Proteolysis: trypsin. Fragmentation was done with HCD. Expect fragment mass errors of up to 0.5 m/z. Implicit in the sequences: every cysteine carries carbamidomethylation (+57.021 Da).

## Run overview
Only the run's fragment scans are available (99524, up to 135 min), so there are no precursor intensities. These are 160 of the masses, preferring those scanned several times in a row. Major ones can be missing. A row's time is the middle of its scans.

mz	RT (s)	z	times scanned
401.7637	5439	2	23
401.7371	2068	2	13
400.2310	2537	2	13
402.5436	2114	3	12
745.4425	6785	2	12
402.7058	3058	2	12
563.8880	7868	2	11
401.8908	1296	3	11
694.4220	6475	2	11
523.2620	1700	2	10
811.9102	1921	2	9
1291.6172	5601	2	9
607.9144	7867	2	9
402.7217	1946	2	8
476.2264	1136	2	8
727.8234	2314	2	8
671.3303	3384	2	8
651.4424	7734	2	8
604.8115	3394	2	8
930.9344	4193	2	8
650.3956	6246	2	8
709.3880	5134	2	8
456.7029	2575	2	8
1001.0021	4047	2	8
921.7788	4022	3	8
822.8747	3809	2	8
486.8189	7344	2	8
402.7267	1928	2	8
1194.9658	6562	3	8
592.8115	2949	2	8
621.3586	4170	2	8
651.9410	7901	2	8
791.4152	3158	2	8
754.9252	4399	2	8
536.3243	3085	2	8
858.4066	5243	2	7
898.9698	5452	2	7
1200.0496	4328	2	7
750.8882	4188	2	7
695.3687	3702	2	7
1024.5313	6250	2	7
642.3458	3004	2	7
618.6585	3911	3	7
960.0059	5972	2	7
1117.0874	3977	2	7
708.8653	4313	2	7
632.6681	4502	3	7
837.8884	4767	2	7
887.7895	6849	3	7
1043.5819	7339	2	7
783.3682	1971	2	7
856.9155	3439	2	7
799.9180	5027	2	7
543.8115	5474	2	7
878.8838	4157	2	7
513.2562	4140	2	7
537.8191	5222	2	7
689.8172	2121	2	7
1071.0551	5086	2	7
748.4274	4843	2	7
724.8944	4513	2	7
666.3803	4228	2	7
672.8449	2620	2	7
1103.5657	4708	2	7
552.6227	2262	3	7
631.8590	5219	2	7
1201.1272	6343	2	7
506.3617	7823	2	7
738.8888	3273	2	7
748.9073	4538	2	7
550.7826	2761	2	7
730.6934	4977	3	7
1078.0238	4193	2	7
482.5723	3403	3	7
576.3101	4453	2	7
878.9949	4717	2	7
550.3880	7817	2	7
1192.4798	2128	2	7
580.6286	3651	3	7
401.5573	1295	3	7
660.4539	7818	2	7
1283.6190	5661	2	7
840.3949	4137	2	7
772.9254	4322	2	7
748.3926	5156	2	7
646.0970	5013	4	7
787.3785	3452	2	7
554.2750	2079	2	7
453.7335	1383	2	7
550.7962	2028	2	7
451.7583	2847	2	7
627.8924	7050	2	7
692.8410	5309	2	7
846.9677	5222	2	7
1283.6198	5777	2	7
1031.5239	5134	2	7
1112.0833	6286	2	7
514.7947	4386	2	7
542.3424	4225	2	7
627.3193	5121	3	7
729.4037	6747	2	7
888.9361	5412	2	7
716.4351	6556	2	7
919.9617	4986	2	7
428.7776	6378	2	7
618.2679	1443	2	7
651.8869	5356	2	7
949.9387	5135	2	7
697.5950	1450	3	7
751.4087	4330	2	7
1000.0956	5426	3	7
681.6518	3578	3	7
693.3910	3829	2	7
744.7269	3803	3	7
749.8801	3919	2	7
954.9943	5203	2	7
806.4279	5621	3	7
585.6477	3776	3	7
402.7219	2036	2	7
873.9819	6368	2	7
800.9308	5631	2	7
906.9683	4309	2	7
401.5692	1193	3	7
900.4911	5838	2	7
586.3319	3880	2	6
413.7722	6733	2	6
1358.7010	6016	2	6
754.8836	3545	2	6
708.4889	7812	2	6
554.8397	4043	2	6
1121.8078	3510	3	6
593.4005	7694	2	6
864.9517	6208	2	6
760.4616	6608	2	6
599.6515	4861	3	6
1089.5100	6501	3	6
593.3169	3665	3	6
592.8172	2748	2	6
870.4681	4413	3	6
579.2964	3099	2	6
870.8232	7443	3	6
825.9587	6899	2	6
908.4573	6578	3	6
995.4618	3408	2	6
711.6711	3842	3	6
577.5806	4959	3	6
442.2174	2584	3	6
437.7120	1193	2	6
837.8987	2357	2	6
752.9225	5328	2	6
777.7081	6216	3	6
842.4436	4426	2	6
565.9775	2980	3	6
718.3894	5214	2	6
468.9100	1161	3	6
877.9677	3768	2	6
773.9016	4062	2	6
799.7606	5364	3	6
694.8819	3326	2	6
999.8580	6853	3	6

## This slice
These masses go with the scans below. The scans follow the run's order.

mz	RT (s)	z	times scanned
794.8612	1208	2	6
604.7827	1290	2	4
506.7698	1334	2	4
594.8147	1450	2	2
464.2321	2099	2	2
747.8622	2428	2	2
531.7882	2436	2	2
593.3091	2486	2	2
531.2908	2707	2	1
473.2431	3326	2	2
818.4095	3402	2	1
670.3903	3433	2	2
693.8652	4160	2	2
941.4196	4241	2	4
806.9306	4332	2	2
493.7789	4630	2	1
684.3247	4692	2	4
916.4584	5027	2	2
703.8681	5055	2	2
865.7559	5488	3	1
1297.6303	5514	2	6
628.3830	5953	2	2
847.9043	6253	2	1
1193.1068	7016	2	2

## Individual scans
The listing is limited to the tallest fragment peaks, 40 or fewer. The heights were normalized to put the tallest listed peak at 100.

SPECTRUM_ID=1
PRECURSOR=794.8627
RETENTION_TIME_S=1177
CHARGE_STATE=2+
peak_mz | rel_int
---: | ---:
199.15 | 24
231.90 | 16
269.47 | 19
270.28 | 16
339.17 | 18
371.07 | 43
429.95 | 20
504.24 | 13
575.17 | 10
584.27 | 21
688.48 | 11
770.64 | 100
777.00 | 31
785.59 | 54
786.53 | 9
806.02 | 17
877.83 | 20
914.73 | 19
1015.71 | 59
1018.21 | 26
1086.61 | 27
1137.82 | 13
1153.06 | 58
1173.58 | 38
Explained peaks:
  688.48 y6
  785.59 y7
  786.53 y7 13C
  914.73 y8
  1015.71 y9
  1086.61 y10 or b11
  1173.58 y11
Putative peptide: ADTQSATEPQGEQAR (very likely)

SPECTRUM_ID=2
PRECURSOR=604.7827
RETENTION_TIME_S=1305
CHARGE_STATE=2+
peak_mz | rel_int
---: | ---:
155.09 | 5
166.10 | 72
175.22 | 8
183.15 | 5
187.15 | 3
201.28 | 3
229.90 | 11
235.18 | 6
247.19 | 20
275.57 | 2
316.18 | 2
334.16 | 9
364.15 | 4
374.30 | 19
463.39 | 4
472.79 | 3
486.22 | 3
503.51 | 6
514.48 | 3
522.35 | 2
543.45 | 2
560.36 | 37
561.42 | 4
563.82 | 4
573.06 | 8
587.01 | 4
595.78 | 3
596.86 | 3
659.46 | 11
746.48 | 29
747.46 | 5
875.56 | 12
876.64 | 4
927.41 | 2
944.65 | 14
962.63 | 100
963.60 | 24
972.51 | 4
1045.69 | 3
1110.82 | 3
Explained peaks: nothing assigned
Putative peptide: no reliable match

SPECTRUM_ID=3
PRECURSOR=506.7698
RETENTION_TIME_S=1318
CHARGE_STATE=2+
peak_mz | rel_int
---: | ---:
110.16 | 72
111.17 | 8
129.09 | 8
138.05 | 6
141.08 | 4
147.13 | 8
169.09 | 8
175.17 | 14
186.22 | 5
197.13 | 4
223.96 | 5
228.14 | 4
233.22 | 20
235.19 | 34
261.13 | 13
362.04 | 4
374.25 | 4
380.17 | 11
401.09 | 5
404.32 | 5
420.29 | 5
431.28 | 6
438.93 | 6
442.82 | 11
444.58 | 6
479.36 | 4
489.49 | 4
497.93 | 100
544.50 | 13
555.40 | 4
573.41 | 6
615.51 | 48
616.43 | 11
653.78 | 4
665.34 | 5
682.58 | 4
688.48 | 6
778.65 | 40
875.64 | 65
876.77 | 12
Explained peaks:
  175.17 y1
  228.14 y2-H2O
  235.19 b2
  374.25 y3
  380.17 b3-H2O
  497.93 precursor-H2O++
  544.50 y5
  615.51 y6
  616.43 y6 13C
  778.65 y7
  875.64 y8
  876.77 y8 13C
Putative peptide: HPYAGIQAR (near certain)

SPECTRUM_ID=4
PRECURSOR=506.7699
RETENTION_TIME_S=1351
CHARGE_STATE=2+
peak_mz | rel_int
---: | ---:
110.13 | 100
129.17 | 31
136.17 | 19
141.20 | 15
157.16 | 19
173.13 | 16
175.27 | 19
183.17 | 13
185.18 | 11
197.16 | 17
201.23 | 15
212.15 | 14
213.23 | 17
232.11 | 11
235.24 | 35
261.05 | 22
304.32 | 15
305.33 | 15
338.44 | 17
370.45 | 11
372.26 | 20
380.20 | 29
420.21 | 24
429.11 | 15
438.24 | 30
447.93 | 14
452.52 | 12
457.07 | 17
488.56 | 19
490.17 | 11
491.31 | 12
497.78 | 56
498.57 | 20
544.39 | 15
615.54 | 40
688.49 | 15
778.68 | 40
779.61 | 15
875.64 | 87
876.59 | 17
The same precursor as scan 3. Shared peaks include that scan's b2, y1, y5, y6, y7 and y8.
Explained peaks:
  136.17 imm. Y
  157.16 y1-H2O
  175.27 y1
  235.24 b2
  370.45 a3
  438.24 y8++
  497.78 precursor-H2O++
  544.39 y5
  615.54 y6
  778.68 y7
  779.61 y7 13C
  875.64 y8
  876.59 y8 13C
Putative peptide: HPYAGIQAR (near certain)

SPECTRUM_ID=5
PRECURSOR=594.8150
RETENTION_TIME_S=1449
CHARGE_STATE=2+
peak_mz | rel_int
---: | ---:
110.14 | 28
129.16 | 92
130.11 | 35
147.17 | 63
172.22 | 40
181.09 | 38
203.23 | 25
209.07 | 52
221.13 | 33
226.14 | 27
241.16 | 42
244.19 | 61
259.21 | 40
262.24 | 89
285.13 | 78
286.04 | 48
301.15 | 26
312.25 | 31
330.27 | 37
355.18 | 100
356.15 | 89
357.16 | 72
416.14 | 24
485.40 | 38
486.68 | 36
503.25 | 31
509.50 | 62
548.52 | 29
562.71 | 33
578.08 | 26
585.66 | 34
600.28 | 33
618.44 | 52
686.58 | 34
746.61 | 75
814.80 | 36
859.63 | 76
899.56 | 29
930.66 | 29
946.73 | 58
Explained peaks:
  147.17 y1
  172.22 b2
  259.21 b3
  262.24 y2
  312.25 b4-H2O
  330.27 b4
  509.50 y9++
  585.66 precursor-H2O++
  618.44 y5
  686.58 b7
  746.61 y6
  859.63 y7
  899.56 a9
  930.66 y8
Putative peptide: GNSALKDQIDK (near certain)

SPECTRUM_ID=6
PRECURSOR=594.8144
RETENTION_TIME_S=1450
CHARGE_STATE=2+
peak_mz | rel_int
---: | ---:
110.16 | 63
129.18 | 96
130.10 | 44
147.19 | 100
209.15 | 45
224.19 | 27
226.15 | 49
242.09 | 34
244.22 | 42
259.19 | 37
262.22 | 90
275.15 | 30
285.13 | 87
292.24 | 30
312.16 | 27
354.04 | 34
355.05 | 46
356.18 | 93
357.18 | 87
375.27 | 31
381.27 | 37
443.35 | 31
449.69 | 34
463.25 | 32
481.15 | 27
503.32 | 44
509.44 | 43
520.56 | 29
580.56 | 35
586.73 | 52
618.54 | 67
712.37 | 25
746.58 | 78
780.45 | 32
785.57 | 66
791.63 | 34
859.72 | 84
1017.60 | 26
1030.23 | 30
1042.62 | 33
The same precursor as scan 5 and at about the same time. Shared peaks include that scan's b3, y1, y2, y5, y6, y7 and y9++.
Explained peaks:
  129.18 y1-H2O
  147.19 y1
  259.19 b3
  262.22 y2
  312.16 b4-H2O
  375.27 y3
  443.35 b5
  503.32 y4
  509.44 y9++
  618.54 y5
  746.58 y6
  859.72 y7
  1017.60 y9
  1042.62 b10
Putative peptide: GNSALKDQIDK (near certain)

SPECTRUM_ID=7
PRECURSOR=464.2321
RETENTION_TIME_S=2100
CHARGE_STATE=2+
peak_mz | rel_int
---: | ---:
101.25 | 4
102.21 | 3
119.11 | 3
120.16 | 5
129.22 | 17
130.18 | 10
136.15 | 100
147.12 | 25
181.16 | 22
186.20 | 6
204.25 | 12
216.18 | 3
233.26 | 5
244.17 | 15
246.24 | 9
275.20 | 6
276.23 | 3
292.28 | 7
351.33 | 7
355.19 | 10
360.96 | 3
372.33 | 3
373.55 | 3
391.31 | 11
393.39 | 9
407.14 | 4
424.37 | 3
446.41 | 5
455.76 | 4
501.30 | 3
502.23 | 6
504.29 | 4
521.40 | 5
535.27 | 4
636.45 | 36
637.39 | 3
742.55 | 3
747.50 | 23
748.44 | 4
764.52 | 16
Explained peaks:
  120.16 imm. F
  129.22 y1-H2O
  147.12 y1
  246.24 y2
  275.20 b2-NH3
  292.28 b2
  393.39 y3
  407.14 b3
  504.29 y4-NH3
  521.40 y4
  535.27 b4
  636.45 y5
  637.39 y5 13C
  747.50 y6-NH3
  748.44 y6-NH3 13C
  764.52 y6
Putative peptide: YQDQFVK (near certain)

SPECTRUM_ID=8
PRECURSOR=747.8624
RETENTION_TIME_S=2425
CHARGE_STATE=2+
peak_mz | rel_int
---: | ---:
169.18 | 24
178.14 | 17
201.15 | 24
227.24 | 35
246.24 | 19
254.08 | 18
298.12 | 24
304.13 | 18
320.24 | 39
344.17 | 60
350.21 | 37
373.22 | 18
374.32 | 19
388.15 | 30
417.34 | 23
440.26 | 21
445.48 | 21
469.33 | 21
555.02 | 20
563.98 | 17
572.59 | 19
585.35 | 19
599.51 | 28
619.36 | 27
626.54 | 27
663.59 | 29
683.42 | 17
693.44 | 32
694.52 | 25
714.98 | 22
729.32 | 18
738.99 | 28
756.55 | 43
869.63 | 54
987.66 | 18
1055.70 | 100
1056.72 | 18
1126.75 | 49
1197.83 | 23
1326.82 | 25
Explained peaks:
  169.18 b2
  298.12 b3
  304.13 y2
  417.34 y3
  440.26 b5
  469.33 a6
  555.02 y10-H2O++
  563.98 y10++
  599.51 y11++
  619.36 y5
  626.54 b7
  738.99 precursor-H2O++
  756.55 y6
  869.63 y7
  1055.70 y9
  1056.72 y9 13C
  1126.75 y10
  1197.83 y11
  1326.82 y12
Putative peptide: APEAAGEIHSDLER (near certain)

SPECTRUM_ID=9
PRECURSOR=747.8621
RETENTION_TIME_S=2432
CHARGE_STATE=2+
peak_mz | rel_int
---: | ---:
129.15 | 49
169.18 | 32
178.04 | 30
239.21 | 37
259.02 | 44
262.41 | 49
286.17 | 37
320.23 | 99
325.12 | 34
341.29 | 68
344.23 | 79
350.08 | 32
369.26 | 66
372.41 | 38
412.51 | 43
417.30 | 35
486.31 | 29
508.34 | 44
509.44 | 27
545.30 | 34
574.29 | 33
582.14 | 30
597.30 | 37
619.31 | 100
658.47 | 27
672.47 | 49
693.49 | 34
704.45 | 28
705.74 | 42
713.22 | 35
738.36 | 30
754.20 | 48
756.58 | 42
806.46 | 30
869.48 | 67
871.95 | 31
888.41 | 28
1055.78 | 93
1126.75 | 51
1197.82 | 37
The same precursor as scan 8 and at about the same time. The peaks in common include that scan's b2, y3, y5, y6, y7, y9, y10 and y11.
Explained peaks:
  169.18 b2
  369.26 b4
  417.30 y3
  619.31 y5
  756.58 y6
  869.48 y7
  1055.78 y9
  1126.75 y10
  1197.82 y11
Putative peptide: APEAAGEIHSDLER (near certain)

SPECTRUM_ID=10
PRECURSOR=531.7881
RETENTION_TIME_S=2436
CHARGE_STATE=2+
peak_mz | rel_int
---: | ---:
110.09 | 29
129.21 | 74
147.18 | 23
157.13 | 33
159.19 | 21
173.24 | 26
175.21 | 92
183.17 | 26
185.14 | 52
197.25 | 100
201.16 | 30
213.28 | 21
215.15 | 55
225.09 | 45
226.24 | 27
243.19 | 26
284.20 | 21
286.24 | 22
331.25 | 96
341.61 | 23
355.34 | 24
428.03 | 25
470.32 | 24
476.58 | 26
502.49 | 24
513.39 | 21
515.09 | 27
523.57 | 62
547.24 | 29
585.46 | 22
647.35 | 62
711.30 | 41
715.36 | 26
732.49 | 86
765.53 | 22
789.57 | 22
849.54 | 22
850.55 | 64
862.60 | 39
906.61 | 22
Explained peaks:
  129.21 a1
  157.13 y1-H2O
  175.21 y1
  331.25 y3
  470.32 b4
  715.36 b6-NH3
  732.49 b6
  789.57 b7
  906.61 y8
Putative peptide: RLAEFDGVR (near certain)

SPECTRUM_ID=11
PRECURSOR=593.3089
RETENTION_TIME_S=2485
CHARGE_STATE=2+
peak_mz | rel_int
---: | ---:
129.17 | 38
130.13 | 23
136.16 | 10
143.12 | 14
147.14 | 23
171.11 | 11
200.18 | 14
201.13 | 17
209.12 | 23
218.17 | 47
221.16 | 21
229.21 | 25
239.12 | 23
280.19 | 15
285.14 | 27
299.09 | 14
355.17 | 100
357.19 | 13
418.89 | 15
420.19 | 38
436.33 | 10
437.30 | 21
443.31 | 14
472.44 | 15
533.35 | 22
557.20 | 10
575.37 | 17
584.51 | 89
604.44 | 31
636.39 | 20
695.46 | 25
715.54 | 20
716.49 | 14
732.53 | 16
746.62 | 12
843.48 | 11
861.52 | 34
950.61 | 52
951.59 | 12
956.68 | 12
Explained peaks:
  129.17 y1-H2O
  147.14 y1
  200.18 y2-H2O
  201.13 y2-NH3
  209.12 b2-NH3
  218.17 y2
  420.19 y4
  436.33 b4-H2O
  437.30 b4-NH3
  533.35 y5
  584.51 precursor-H2O++
  604.44 y6
  636.39 b6-NH3
  732.53 y7
  843.48 y8-H2O
  861.52 y8
Putative peptide: QPVEQALSDAK (near certain)

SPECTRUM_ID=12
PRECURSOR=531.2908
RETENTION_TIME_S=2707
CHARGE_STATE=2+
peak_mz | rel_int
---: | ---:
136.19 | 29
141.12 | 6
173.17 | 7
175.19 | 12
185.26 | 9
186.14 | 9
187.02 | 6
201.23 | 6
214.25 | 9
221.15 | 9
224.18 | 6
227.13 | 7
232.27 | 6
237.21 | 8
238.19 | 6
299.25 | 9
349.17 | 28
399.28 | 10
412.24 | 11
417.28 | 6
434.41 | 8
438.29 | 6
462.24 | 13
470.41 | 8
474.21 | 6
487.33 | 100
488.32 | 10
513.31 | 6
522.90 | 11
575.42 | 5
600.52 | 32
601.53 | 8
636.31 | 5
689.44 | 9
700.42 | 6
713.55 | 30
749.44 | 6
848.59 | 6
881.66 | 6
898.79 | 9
Explained peaks:
  175.19 y1
  221.15 b2
  349.17 b3
  462.24 b4
  470.41 y4-NH3
  487.33 y4
  488.32 y4 13C
  575.42 b5
  600.52 y5
  601.53 y5 13C
  713.55 y6
  881.66 y8-NH3
Putative peptide: YGQLIPSQR (near certain)

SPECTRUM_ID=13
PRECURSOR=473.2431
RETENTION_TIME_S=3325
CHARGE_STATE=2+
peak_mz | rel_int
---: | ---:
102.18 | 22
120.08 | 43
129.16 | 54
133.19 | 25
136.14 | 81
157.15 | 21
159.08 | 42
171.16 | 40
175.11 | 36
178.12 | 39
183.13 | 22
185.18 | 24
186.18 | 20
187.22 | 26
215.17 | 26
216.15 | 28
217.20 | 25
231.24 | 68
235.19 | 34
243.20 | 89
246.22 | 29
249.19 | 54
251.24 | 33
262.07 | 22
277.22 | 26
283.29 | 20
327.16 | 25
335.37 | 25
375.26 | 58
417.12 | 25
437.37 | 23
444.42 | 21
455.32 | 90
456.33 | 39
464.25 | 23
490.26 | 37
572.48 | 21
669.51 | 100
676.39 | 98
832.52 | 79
Explained peaks:
  157.15 y1-H2O
  159.08 imm. W
  171.16 b2
  175.11 y1
  246.22 y2
  375.26 y3
  464.25 precursor-H2O++
  490.26 y4
  676.39 y5
  832.52 y7
Putative peptide: LGVWDEAR (near certain)

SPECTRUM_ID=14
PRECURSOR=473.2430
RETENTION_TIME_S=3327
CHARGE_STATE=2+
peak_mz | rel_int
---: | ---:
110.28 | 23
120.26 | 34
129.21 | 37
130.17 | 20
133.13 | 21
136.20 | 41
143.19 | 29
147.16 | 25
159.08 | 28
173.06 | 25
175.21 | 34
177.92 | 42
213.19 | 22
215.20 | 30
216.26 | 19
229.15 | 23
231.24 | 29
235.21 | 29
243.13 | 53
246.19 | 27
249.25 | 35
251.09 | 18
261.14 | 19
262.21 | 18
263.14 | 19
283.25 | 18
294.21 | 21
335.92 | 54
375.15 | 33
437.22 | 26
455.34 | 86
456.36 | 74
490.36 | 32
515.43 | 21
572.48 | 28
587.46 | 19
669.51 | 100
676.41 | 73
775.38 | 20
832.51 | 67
Same precursor as scan 13 and at about the same time. Recurring here: scan 13's y1, y2, y3, y4, y5 and y7.
Explained peaks:
  143.19 a2
  159.08 imm. W
  175.21 y1
  229.15 y2-NH3
  246.19 y2
  375.15 y3
  490.36 y4
  676.41 y5
  775.38 y6
  832.51 y7
Putative peptide: LGVWDEAR (near certain)

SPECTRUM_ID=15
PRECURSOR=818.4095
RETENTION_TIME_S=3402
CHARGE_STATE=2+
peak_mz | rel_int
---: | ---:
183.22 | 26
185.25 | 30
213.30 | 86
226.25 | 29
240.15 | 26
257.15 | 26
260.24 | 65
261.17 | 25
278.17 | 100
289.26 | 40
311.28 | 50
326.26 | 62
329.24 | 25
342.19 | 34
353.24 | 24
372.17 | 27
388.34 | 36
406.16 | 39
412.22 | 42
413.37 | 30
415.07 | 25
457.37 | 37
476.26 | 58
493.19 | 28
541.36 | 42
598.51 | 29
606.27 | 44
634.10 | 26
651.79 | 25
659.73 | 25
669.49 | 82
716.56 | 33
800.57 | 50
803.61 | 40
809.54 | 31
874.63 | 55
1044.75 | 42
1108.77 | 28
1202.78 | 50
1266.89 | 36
Explained peaks:
  183.22 b2-NH3
  240.15 b3-NH3
  257.15 b3
  289.26 y3
  353.24 b4-NH3
  457.37 b5
  598.51 b7-NH3
  634.10 y14++
  716.56 y8
  803.61 y9
  809.54 precursor-H2O++
  874.63 y10
  1108.77 y12
  1266.89 y14
Putative peptide: QAGLSASM(+15.99)ASGGSLLGGR (near certain)

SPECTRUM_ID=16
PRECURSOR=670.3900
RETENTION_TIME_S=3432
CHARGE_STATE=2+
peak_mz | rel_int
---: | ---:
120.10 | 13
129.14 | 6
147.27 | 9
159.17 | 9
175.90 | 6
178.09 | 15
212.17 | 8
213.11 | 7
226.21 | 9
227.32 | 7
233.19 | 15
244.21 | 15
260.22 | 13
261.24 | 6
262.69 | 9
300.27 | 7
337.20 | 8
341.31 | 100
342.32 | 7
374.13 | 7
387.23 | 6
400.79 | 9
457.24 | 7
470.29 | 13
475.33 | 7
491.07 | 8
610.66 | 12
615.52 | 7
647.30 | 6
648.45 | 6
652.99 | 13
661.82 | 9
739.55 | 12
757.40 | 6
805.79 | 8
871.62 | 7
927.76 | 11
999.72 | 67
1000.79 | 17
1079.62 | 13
Explained peaks:
  120.10 imm. F
  129.14 y1-H2O
  147.27 y1
  226.21 y2-H2O
  233.19 a2
  244.21 y2
  341.31 y3
  610.66 y6
  661.82 precursor-H2O++
  999.72 b9
  1000.79 b9 13C
  1079.62 y10 or b10-NH3
Putative peptide: LFTVLRPGDPPK (very likely)

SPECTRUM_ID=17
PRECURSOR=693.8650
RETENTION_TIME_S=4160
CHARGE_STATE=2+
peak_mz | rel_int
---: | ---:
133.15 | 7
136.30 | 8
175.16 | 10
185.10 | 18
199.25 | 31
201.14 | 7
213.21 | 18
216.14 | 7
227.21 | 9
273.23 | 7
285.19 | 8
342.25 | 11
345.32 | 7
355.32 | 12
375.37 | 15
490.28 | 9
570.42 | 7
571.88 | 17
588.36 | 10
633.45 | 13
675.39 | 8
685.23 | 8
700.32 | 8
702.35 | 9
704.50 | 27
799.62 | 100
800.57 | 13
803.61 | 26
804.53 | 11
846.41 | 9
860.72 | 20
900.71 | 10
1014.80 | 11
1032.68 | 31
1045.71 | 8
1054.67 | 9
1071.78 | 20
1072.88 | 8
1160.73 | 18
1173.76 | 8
Explained peaks:
  175.16 y1 or a2
  185.10 b2-H2O
  345.32 a4
  355.32 b4-H2O
  570.42 b6-H2O
  588.36 b6
  702.35 y6
  799.62 y7
  800.57 y7 13C
  900.71 y8
  1014.80 y9
  1054.67 y10-NH3
  1071.78 y10
  1072.88 y10 13C
Putative peptide: SDLGNTPAETLLR (near certain)

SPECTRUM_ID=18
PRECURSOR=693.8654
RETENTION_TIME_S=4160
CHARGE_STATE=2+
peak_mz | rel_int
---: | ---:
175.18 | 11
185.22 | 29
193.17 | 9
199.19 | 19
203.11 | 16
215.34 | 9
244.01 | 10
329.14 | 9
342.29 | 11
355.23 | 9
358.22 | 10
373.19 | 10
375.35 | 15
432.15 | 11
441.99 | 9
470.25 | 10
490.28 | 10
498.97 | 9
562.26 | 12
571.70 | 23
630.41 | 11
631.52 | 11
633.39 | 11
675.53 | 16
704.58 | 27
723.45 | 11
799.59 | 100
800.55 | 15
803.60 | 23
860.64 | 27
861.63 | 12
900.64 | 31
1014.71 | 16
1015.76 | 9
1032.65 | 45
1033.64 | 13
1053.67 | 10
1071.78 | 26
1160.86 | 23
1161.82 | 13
The same precursor as scan 17 and at about the same time. Shared peaks include scan 17's y7, y8, y9 and y10.
Explained peaks:
  175.18 y1 or a2
  185.22 b2-H2O
  203.11 b2
  355.23 b4-H2O
  373.19 b4
  441.99 y8-H2O++
  470.25 b5-NH3
  631.52 y5
  799.59 y7
  800.55 y7 13C
  900.64 y8
  1014.71 y9
  1015.76 y9 13C
  1053.67 y10-H2O
  1071.78 y10
Putative peptide: SDLGNTPAETLLR (near certain)

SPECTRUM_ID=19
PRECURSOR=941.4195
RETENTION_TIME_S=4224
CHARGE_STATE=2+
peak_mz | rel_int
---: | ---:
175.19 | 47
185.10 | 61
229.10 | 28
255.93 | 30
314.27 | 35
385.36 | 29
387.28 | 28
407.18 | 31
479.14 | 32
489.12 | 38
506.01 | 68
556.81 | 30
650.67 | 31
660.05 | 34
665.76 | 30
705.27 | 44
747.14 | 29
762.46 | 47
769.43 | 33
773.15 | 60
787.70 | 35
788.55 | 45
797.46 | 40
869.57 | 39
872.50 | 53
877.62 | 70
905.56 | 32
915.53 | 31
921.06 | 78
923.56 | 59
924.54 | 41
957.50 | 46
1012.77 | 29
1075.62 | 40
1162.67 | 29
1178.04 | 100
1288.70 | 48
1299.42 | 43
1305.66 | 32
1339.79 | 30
Explained peaks:
  479.14 y9++
  705.27 b7
  762.46 b8
  957.50 y9
  1305.66 y12
Putative peptide: AFGSDVQGYGIM(+15.99)GYDSAK (very likely)

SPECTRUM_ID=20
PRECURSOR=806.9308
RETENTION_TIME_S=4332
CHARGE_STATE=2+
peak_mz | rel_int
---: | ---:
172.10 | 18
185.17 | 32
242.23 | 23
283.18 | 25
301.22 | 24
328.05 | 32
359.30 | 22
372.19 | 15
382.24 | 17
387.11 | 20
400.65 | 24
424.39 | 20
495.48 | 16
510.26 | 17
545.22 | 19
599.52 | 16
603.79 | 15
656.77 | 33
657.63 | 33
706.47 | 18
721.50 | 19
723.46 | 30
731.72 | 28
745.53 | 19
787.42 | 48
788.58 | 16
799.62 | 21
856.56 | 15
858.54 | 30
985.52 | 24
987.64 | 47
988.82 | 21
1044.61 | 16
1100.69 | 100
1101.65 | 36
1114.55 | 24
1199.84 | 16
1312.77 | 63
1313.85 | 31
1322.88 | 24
Explained peaks:
  185.17 b2
  242.23 b3
  359.30 y3
  495.48 b6-H2O
  787.42 y7
  788.58 y7 13C
  858.54 y8
  987.64 y9
  988.82 y9 13C
  1100.69 y10
  1101.65 y10 13C
  1199.84 y11
Putative peptide: LAGATVIEASPEDALR (near certain)

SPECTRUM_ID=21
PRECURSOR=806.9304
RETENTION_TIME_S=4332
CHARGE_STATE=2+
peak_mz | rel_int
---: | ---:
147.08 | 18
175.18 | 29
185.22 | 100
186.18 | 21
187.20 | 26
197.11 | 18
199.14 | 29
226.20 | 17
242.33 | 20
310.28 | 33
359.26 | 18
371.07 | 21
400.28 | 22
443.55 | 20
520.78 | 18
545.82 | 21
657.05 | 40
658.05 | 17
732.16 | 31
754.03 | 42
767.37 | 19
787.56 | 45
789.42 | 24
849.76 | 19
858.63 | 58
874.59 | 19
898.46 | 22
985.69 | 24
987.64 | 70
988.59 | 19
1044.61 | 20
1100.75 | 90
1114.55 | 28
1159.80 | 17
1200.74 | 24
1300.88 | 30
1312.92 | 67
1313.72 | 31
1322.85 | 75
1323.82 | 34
The same precursor as scan 20 and at about the same time. Recurring here: that scan's b2, b3, y3, y7, y8, y9 and y10.
Explained peaks:
  175.18 y1
  185.22 b2
  242.33 b3
  359.26 y3
  787.56 y7
  858.63 y8
  987.64 y9
  988.59 y9 13C
  1100.75 y10
  1300.88 y12
Putative peptide: LAGATVIEASPEDALR (near certain)

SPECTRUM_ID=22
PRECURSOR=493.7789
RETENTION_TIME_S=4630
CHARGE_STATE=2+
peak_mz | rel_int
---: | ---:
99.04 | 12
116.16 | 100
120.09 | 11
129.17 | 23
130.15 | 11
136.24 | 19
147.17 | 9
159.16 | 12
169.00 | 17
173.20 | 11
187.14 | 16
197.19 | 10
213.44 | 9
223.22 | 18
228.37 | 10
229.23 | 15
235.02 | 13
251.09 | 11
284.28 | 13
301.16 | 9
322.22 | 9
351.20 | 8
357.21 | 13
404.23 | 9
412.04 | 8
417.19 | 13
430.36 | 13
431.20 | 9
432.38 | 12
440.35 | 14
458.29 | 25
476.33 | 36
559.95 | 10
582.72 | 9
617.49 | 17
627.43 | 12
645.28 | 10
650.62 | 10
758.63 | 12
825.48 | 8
Explained peaks:
  116.16 y1
  173.20 b2
  229.23 y2
  284.28 b3-NH3
  301.16 b3
  627.43 b7-H2O
  645.28 b7
  758.63 b8
Putative peptide: ATQGSSLLIP (very likely)

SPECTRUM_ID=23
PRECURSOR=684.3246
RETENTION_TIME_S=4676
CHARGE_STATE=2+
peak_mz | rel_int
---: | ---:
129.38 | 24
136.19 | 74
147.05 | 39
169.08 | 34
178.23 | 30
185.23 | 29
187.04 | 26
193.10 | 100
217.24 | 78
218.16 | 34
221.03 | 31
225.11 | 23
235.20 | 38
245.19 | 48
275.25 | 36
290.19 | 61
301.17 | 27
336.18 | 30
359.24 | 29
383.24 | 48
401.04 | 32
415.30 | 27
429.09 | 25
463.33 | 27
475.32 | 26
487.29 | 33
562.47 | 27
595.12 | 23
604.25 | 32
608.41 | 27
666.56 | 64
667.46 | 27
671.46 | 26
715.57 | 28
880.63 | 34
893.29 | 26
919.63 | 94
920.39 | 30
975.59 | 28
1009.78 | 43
Explained peaks:
  136.19 imm. Y
  147.05 y1
  475.32 y4
  487.29 b4
  893.29 b8
Putative peptide: QMNIDYAGWAAK (long shot)

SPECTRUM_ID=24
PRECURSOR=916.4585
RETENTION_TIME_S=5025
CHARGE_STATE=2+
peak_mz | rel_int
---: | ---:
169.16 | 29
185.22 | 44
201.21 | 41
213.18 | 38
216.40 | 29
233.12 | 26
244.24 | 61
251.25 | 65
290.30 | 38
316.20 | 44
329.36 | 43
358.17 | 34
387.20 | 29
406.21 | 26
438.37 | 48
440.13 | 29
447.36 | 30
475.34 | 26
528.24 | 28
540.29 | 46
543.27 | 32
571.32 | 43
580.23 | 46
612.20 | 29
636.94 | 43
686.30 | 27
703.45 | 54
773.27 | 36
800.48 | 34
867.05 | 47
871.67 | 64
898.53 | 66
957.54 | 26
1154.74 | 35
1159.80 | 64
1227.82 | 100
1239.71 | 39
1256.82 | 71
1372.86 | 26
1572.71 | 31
Explained peaks: nothing assigned
Putative peptide: none found

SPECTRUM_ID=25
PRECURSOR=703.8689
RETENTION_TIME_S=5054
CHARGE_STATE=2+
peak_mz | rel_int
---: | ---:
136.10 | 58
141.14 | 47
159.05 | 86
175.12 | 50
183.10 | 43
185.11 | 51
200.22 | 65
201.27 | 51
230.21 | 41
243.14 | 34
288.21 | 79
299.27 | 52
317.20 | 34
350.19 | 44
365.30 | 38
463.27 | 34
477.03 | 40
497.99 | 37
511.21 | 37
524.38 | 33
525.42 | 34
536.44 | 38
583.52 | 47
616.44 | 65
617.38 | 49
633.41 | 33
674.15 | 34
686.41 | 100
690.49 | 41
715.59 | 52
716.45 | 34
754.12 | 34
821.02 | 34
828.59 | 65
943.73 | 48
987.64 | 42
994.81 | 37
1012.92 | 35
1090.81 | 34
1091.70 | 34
Explained peaks:
  141.14 b2-H2O
  159.05 b2
  175.12 y1
  230.21 b3
  288.21 y2
  299.27 b4-H2O
  317.20 b4
  616.44 y5
  715.59 y6
  828.59 y7
  943.73 y8
  1090.81 y9
Putative peptide: TGASFDLVVNDIR (near certain)

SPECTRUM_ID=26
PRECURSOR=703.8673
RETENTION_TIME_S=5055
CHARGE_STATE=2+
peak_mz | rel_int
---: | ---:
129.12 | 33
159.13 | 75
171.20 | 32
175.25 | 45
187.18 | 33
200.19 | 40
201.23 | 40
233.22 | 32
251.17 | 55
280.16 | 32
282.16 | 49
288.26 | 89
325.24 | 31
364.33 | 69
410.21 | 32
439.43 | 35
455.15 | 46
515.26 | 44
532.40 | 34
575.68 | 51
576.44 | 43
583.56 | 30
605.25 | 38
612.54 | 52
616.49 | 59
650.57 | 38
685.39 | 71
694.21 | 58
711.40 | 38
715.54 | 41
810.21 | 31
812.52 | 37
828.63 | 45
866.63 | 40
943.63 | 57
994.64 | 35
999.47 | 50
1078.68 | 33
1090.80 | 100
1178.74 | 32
The same precursor as scan 25 and at about the same time. Shared peaks include scan 25's b2, y1, y2, y5, y6, y7, y8 and y9.
Explained peaks:
  159.13 b2
  175.25 y1
  288.26 y2
  616.49 y5
  715.54 y6
  828.63 y7
  943.63 y8
  1090.80 y9
Putative peptide: TGASFDLVVNDIR (near certain)

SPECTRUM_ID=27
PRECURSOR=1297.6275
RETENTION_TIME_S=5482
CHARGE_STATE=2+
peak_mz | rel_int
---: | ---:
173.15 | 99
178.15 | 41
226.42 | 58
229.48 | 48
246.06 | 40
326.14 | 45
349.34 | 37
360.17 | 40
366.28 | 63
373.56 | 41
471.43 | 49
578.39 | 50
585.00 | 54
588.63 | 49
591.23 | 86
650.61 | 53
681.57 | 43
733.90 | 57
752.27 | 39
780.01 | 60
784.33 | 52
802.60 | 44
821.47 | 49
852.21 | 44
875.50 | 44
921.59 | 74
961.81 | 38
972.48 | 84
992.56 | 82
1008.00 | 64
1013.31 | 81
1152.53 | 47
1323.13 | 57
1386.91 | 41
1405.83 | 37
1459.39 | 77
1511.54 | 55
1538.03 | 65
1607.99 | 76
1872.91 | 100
Explained peaks:
  173.15 b2
  972.48 y20++
  1872.91 y19
Putative peptide: TASDIYAPASGTITAVNDELSGSPEK (toss-up)

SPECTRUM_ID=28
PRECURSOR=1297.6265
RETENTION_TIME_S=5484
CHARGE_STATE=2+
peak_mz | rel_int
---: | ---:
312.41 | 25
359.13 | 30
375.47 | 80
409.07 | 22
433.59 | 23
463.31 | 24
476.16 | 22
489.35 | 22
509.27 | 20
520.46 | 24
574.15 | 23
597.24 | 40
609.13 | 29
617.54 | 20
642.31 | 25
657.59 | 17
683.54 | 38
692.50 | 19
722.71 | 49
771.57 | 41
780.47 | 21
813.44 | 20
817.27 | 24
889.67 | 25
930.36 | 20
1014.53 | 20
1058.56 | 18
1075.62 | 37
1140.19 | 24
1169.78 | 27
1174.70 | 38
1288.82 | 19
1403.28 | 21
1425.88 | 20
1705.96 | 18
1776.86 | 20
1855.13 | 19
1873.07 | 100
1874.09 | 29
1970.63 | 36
Explained peaks:
  375.47 b4
  1058.56 y10-NH3
  1075.62 y10
  1174.70 y11
  1288.82 precursor-H2O++
  1855.13 y19-H2O
  1873.07 y19
  1874.09 y19 13C
Putative peptide: TASDIYAPASGTITAVNDELSGSPEK (toss-up)

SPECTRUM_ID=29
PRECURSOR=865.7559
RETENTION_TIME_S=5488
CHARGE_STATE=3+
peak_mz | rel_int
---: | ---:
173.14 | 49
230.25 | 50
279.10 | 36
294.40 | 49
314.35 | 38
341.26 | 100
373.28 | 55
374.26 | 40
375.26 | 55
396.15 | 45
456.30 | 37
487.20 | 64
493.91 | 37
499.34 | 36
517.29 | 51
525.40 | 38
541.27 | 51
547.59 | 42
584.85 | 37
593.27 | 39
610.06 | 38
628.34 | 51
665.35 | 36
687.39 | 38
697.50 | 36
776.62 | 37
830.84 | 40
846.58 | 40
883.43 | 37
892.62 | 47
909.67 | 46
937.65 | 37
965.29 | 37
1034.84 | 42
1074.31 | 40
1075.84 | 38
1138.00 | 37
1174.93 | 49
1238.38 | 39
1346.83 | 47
Explained peaks:
  173.14 b2
  373.28 y3
  375.26 b4
  517.29 y5
  846.58 y8
  1075.84 y10
  1174.93 y11
  1346.83 y13
Putative peptide: TASDIYAPASGTITAVNDELSGSPEK at M+1 (very likely)

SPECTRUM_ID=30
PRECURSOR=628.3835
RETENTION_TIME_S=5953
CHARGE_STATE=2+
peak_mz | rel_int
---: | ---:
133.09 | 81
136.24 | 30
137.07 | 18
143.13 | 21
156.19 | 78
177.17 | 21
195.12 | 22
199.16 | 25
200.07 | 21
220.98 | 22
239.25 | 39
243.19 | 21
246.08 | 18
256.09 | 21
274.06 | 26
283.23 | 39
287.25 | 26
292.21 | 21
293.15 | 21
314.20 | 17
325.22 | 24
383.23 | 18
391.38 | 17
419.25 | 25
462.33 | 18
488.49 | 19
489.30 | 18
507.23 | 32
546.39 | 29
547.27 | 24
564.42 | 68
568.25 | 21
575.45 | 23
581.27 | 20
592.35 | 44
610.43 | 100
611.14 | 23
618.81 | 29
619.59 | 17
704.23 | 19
Explained peaks: nothing assigned
Putative peptide: unidentified

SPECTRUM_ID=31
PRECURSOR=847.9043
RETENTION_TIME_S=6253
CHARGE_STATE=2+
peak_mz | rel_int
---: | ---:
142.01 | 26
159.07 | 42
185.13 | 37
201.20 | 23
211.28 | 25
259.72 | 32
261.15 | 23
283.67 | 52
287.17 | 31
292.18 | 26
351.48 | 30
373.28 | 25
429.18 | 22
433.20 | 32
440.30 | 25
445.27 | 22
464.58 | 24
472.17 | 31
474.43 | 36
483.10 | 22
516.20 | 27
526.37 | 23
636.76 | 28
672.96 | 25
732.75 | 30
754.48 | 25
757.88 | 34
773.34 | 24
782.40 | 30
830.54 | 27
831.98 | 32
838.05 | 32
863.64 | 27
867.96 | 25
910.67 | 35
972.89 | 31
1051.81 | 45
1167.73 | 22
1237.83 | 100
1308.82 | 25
Explained peaks:
  440.30 b5-H2O
  474.43 y3
  526.37 y8++
  1051.81 y8
  1237.83 y10
  1308.82 y11
Putative peptide: EGLSAADYEVADWLR (very likely)

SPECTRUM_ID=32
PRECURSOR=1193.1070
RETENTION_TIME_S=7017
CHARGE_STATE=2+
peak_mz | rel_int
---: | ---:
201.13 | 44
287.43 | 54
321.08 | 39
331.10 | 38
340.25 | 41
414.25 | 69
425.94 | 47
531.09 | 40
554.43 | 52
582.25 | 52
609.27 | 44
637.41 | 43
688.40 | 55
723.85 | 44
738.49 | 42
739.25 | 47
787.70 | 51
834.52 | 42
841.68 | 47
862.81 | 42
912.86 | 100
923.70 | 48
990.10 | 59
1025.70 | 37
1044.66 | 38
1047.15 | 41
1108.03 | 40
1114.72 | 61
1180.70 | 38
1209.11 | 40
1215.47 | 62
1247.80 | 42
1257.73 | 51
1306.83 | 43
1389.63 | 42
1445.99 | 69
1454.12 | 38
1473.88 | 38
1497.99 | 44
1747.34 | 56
Explained peaks: nothing assigned
Putative peptide: not identified

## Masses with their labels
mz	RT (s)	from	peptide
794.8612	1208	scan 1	ADTQSATEPQGEQAR
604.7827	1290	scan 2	unknown
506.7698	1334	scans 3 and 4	HPYAGIQAR
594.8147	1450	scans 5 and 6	GNSALKDQIDK
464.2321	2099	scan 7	YQDQFVK
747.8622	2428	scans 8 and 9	APEAAGEIHSDLER
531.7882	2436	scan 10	RLAEFDGVR
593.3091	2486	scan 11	QPVEQALSDAK
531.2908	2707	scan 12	YGQLIPSQR
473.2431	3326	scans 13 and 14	LGVWDEAR
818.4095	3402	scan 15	QAGLSASM(+15.99)ASGGSLLGGR
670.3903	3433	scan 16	LFTVLRPGDPPK
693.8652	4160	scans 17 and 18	SDLGNTPAETLLR
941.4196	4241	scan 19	AFGSDVQGYGIM(+15.99)GYDSAK
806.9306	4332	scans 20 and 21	LAGATVIEASPEDALR
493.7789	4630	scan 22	ATQGSSLLIP
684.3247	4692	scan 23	QMNIDYAGWAAK (only a guess)
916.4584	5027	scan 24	unknown
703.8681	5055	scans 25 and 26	TGASFDLVVNDIR
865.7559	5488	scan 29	TASDIYAPASGTITAVNDELSGSPEK at M+1
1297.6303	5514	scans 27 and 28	TASDIYAPASGTITAVNDELSGSPEK (uncertain)
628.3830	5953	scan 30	unknown
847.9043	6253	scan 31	EGLSAADYEVADWLR
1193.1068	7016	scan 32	unknown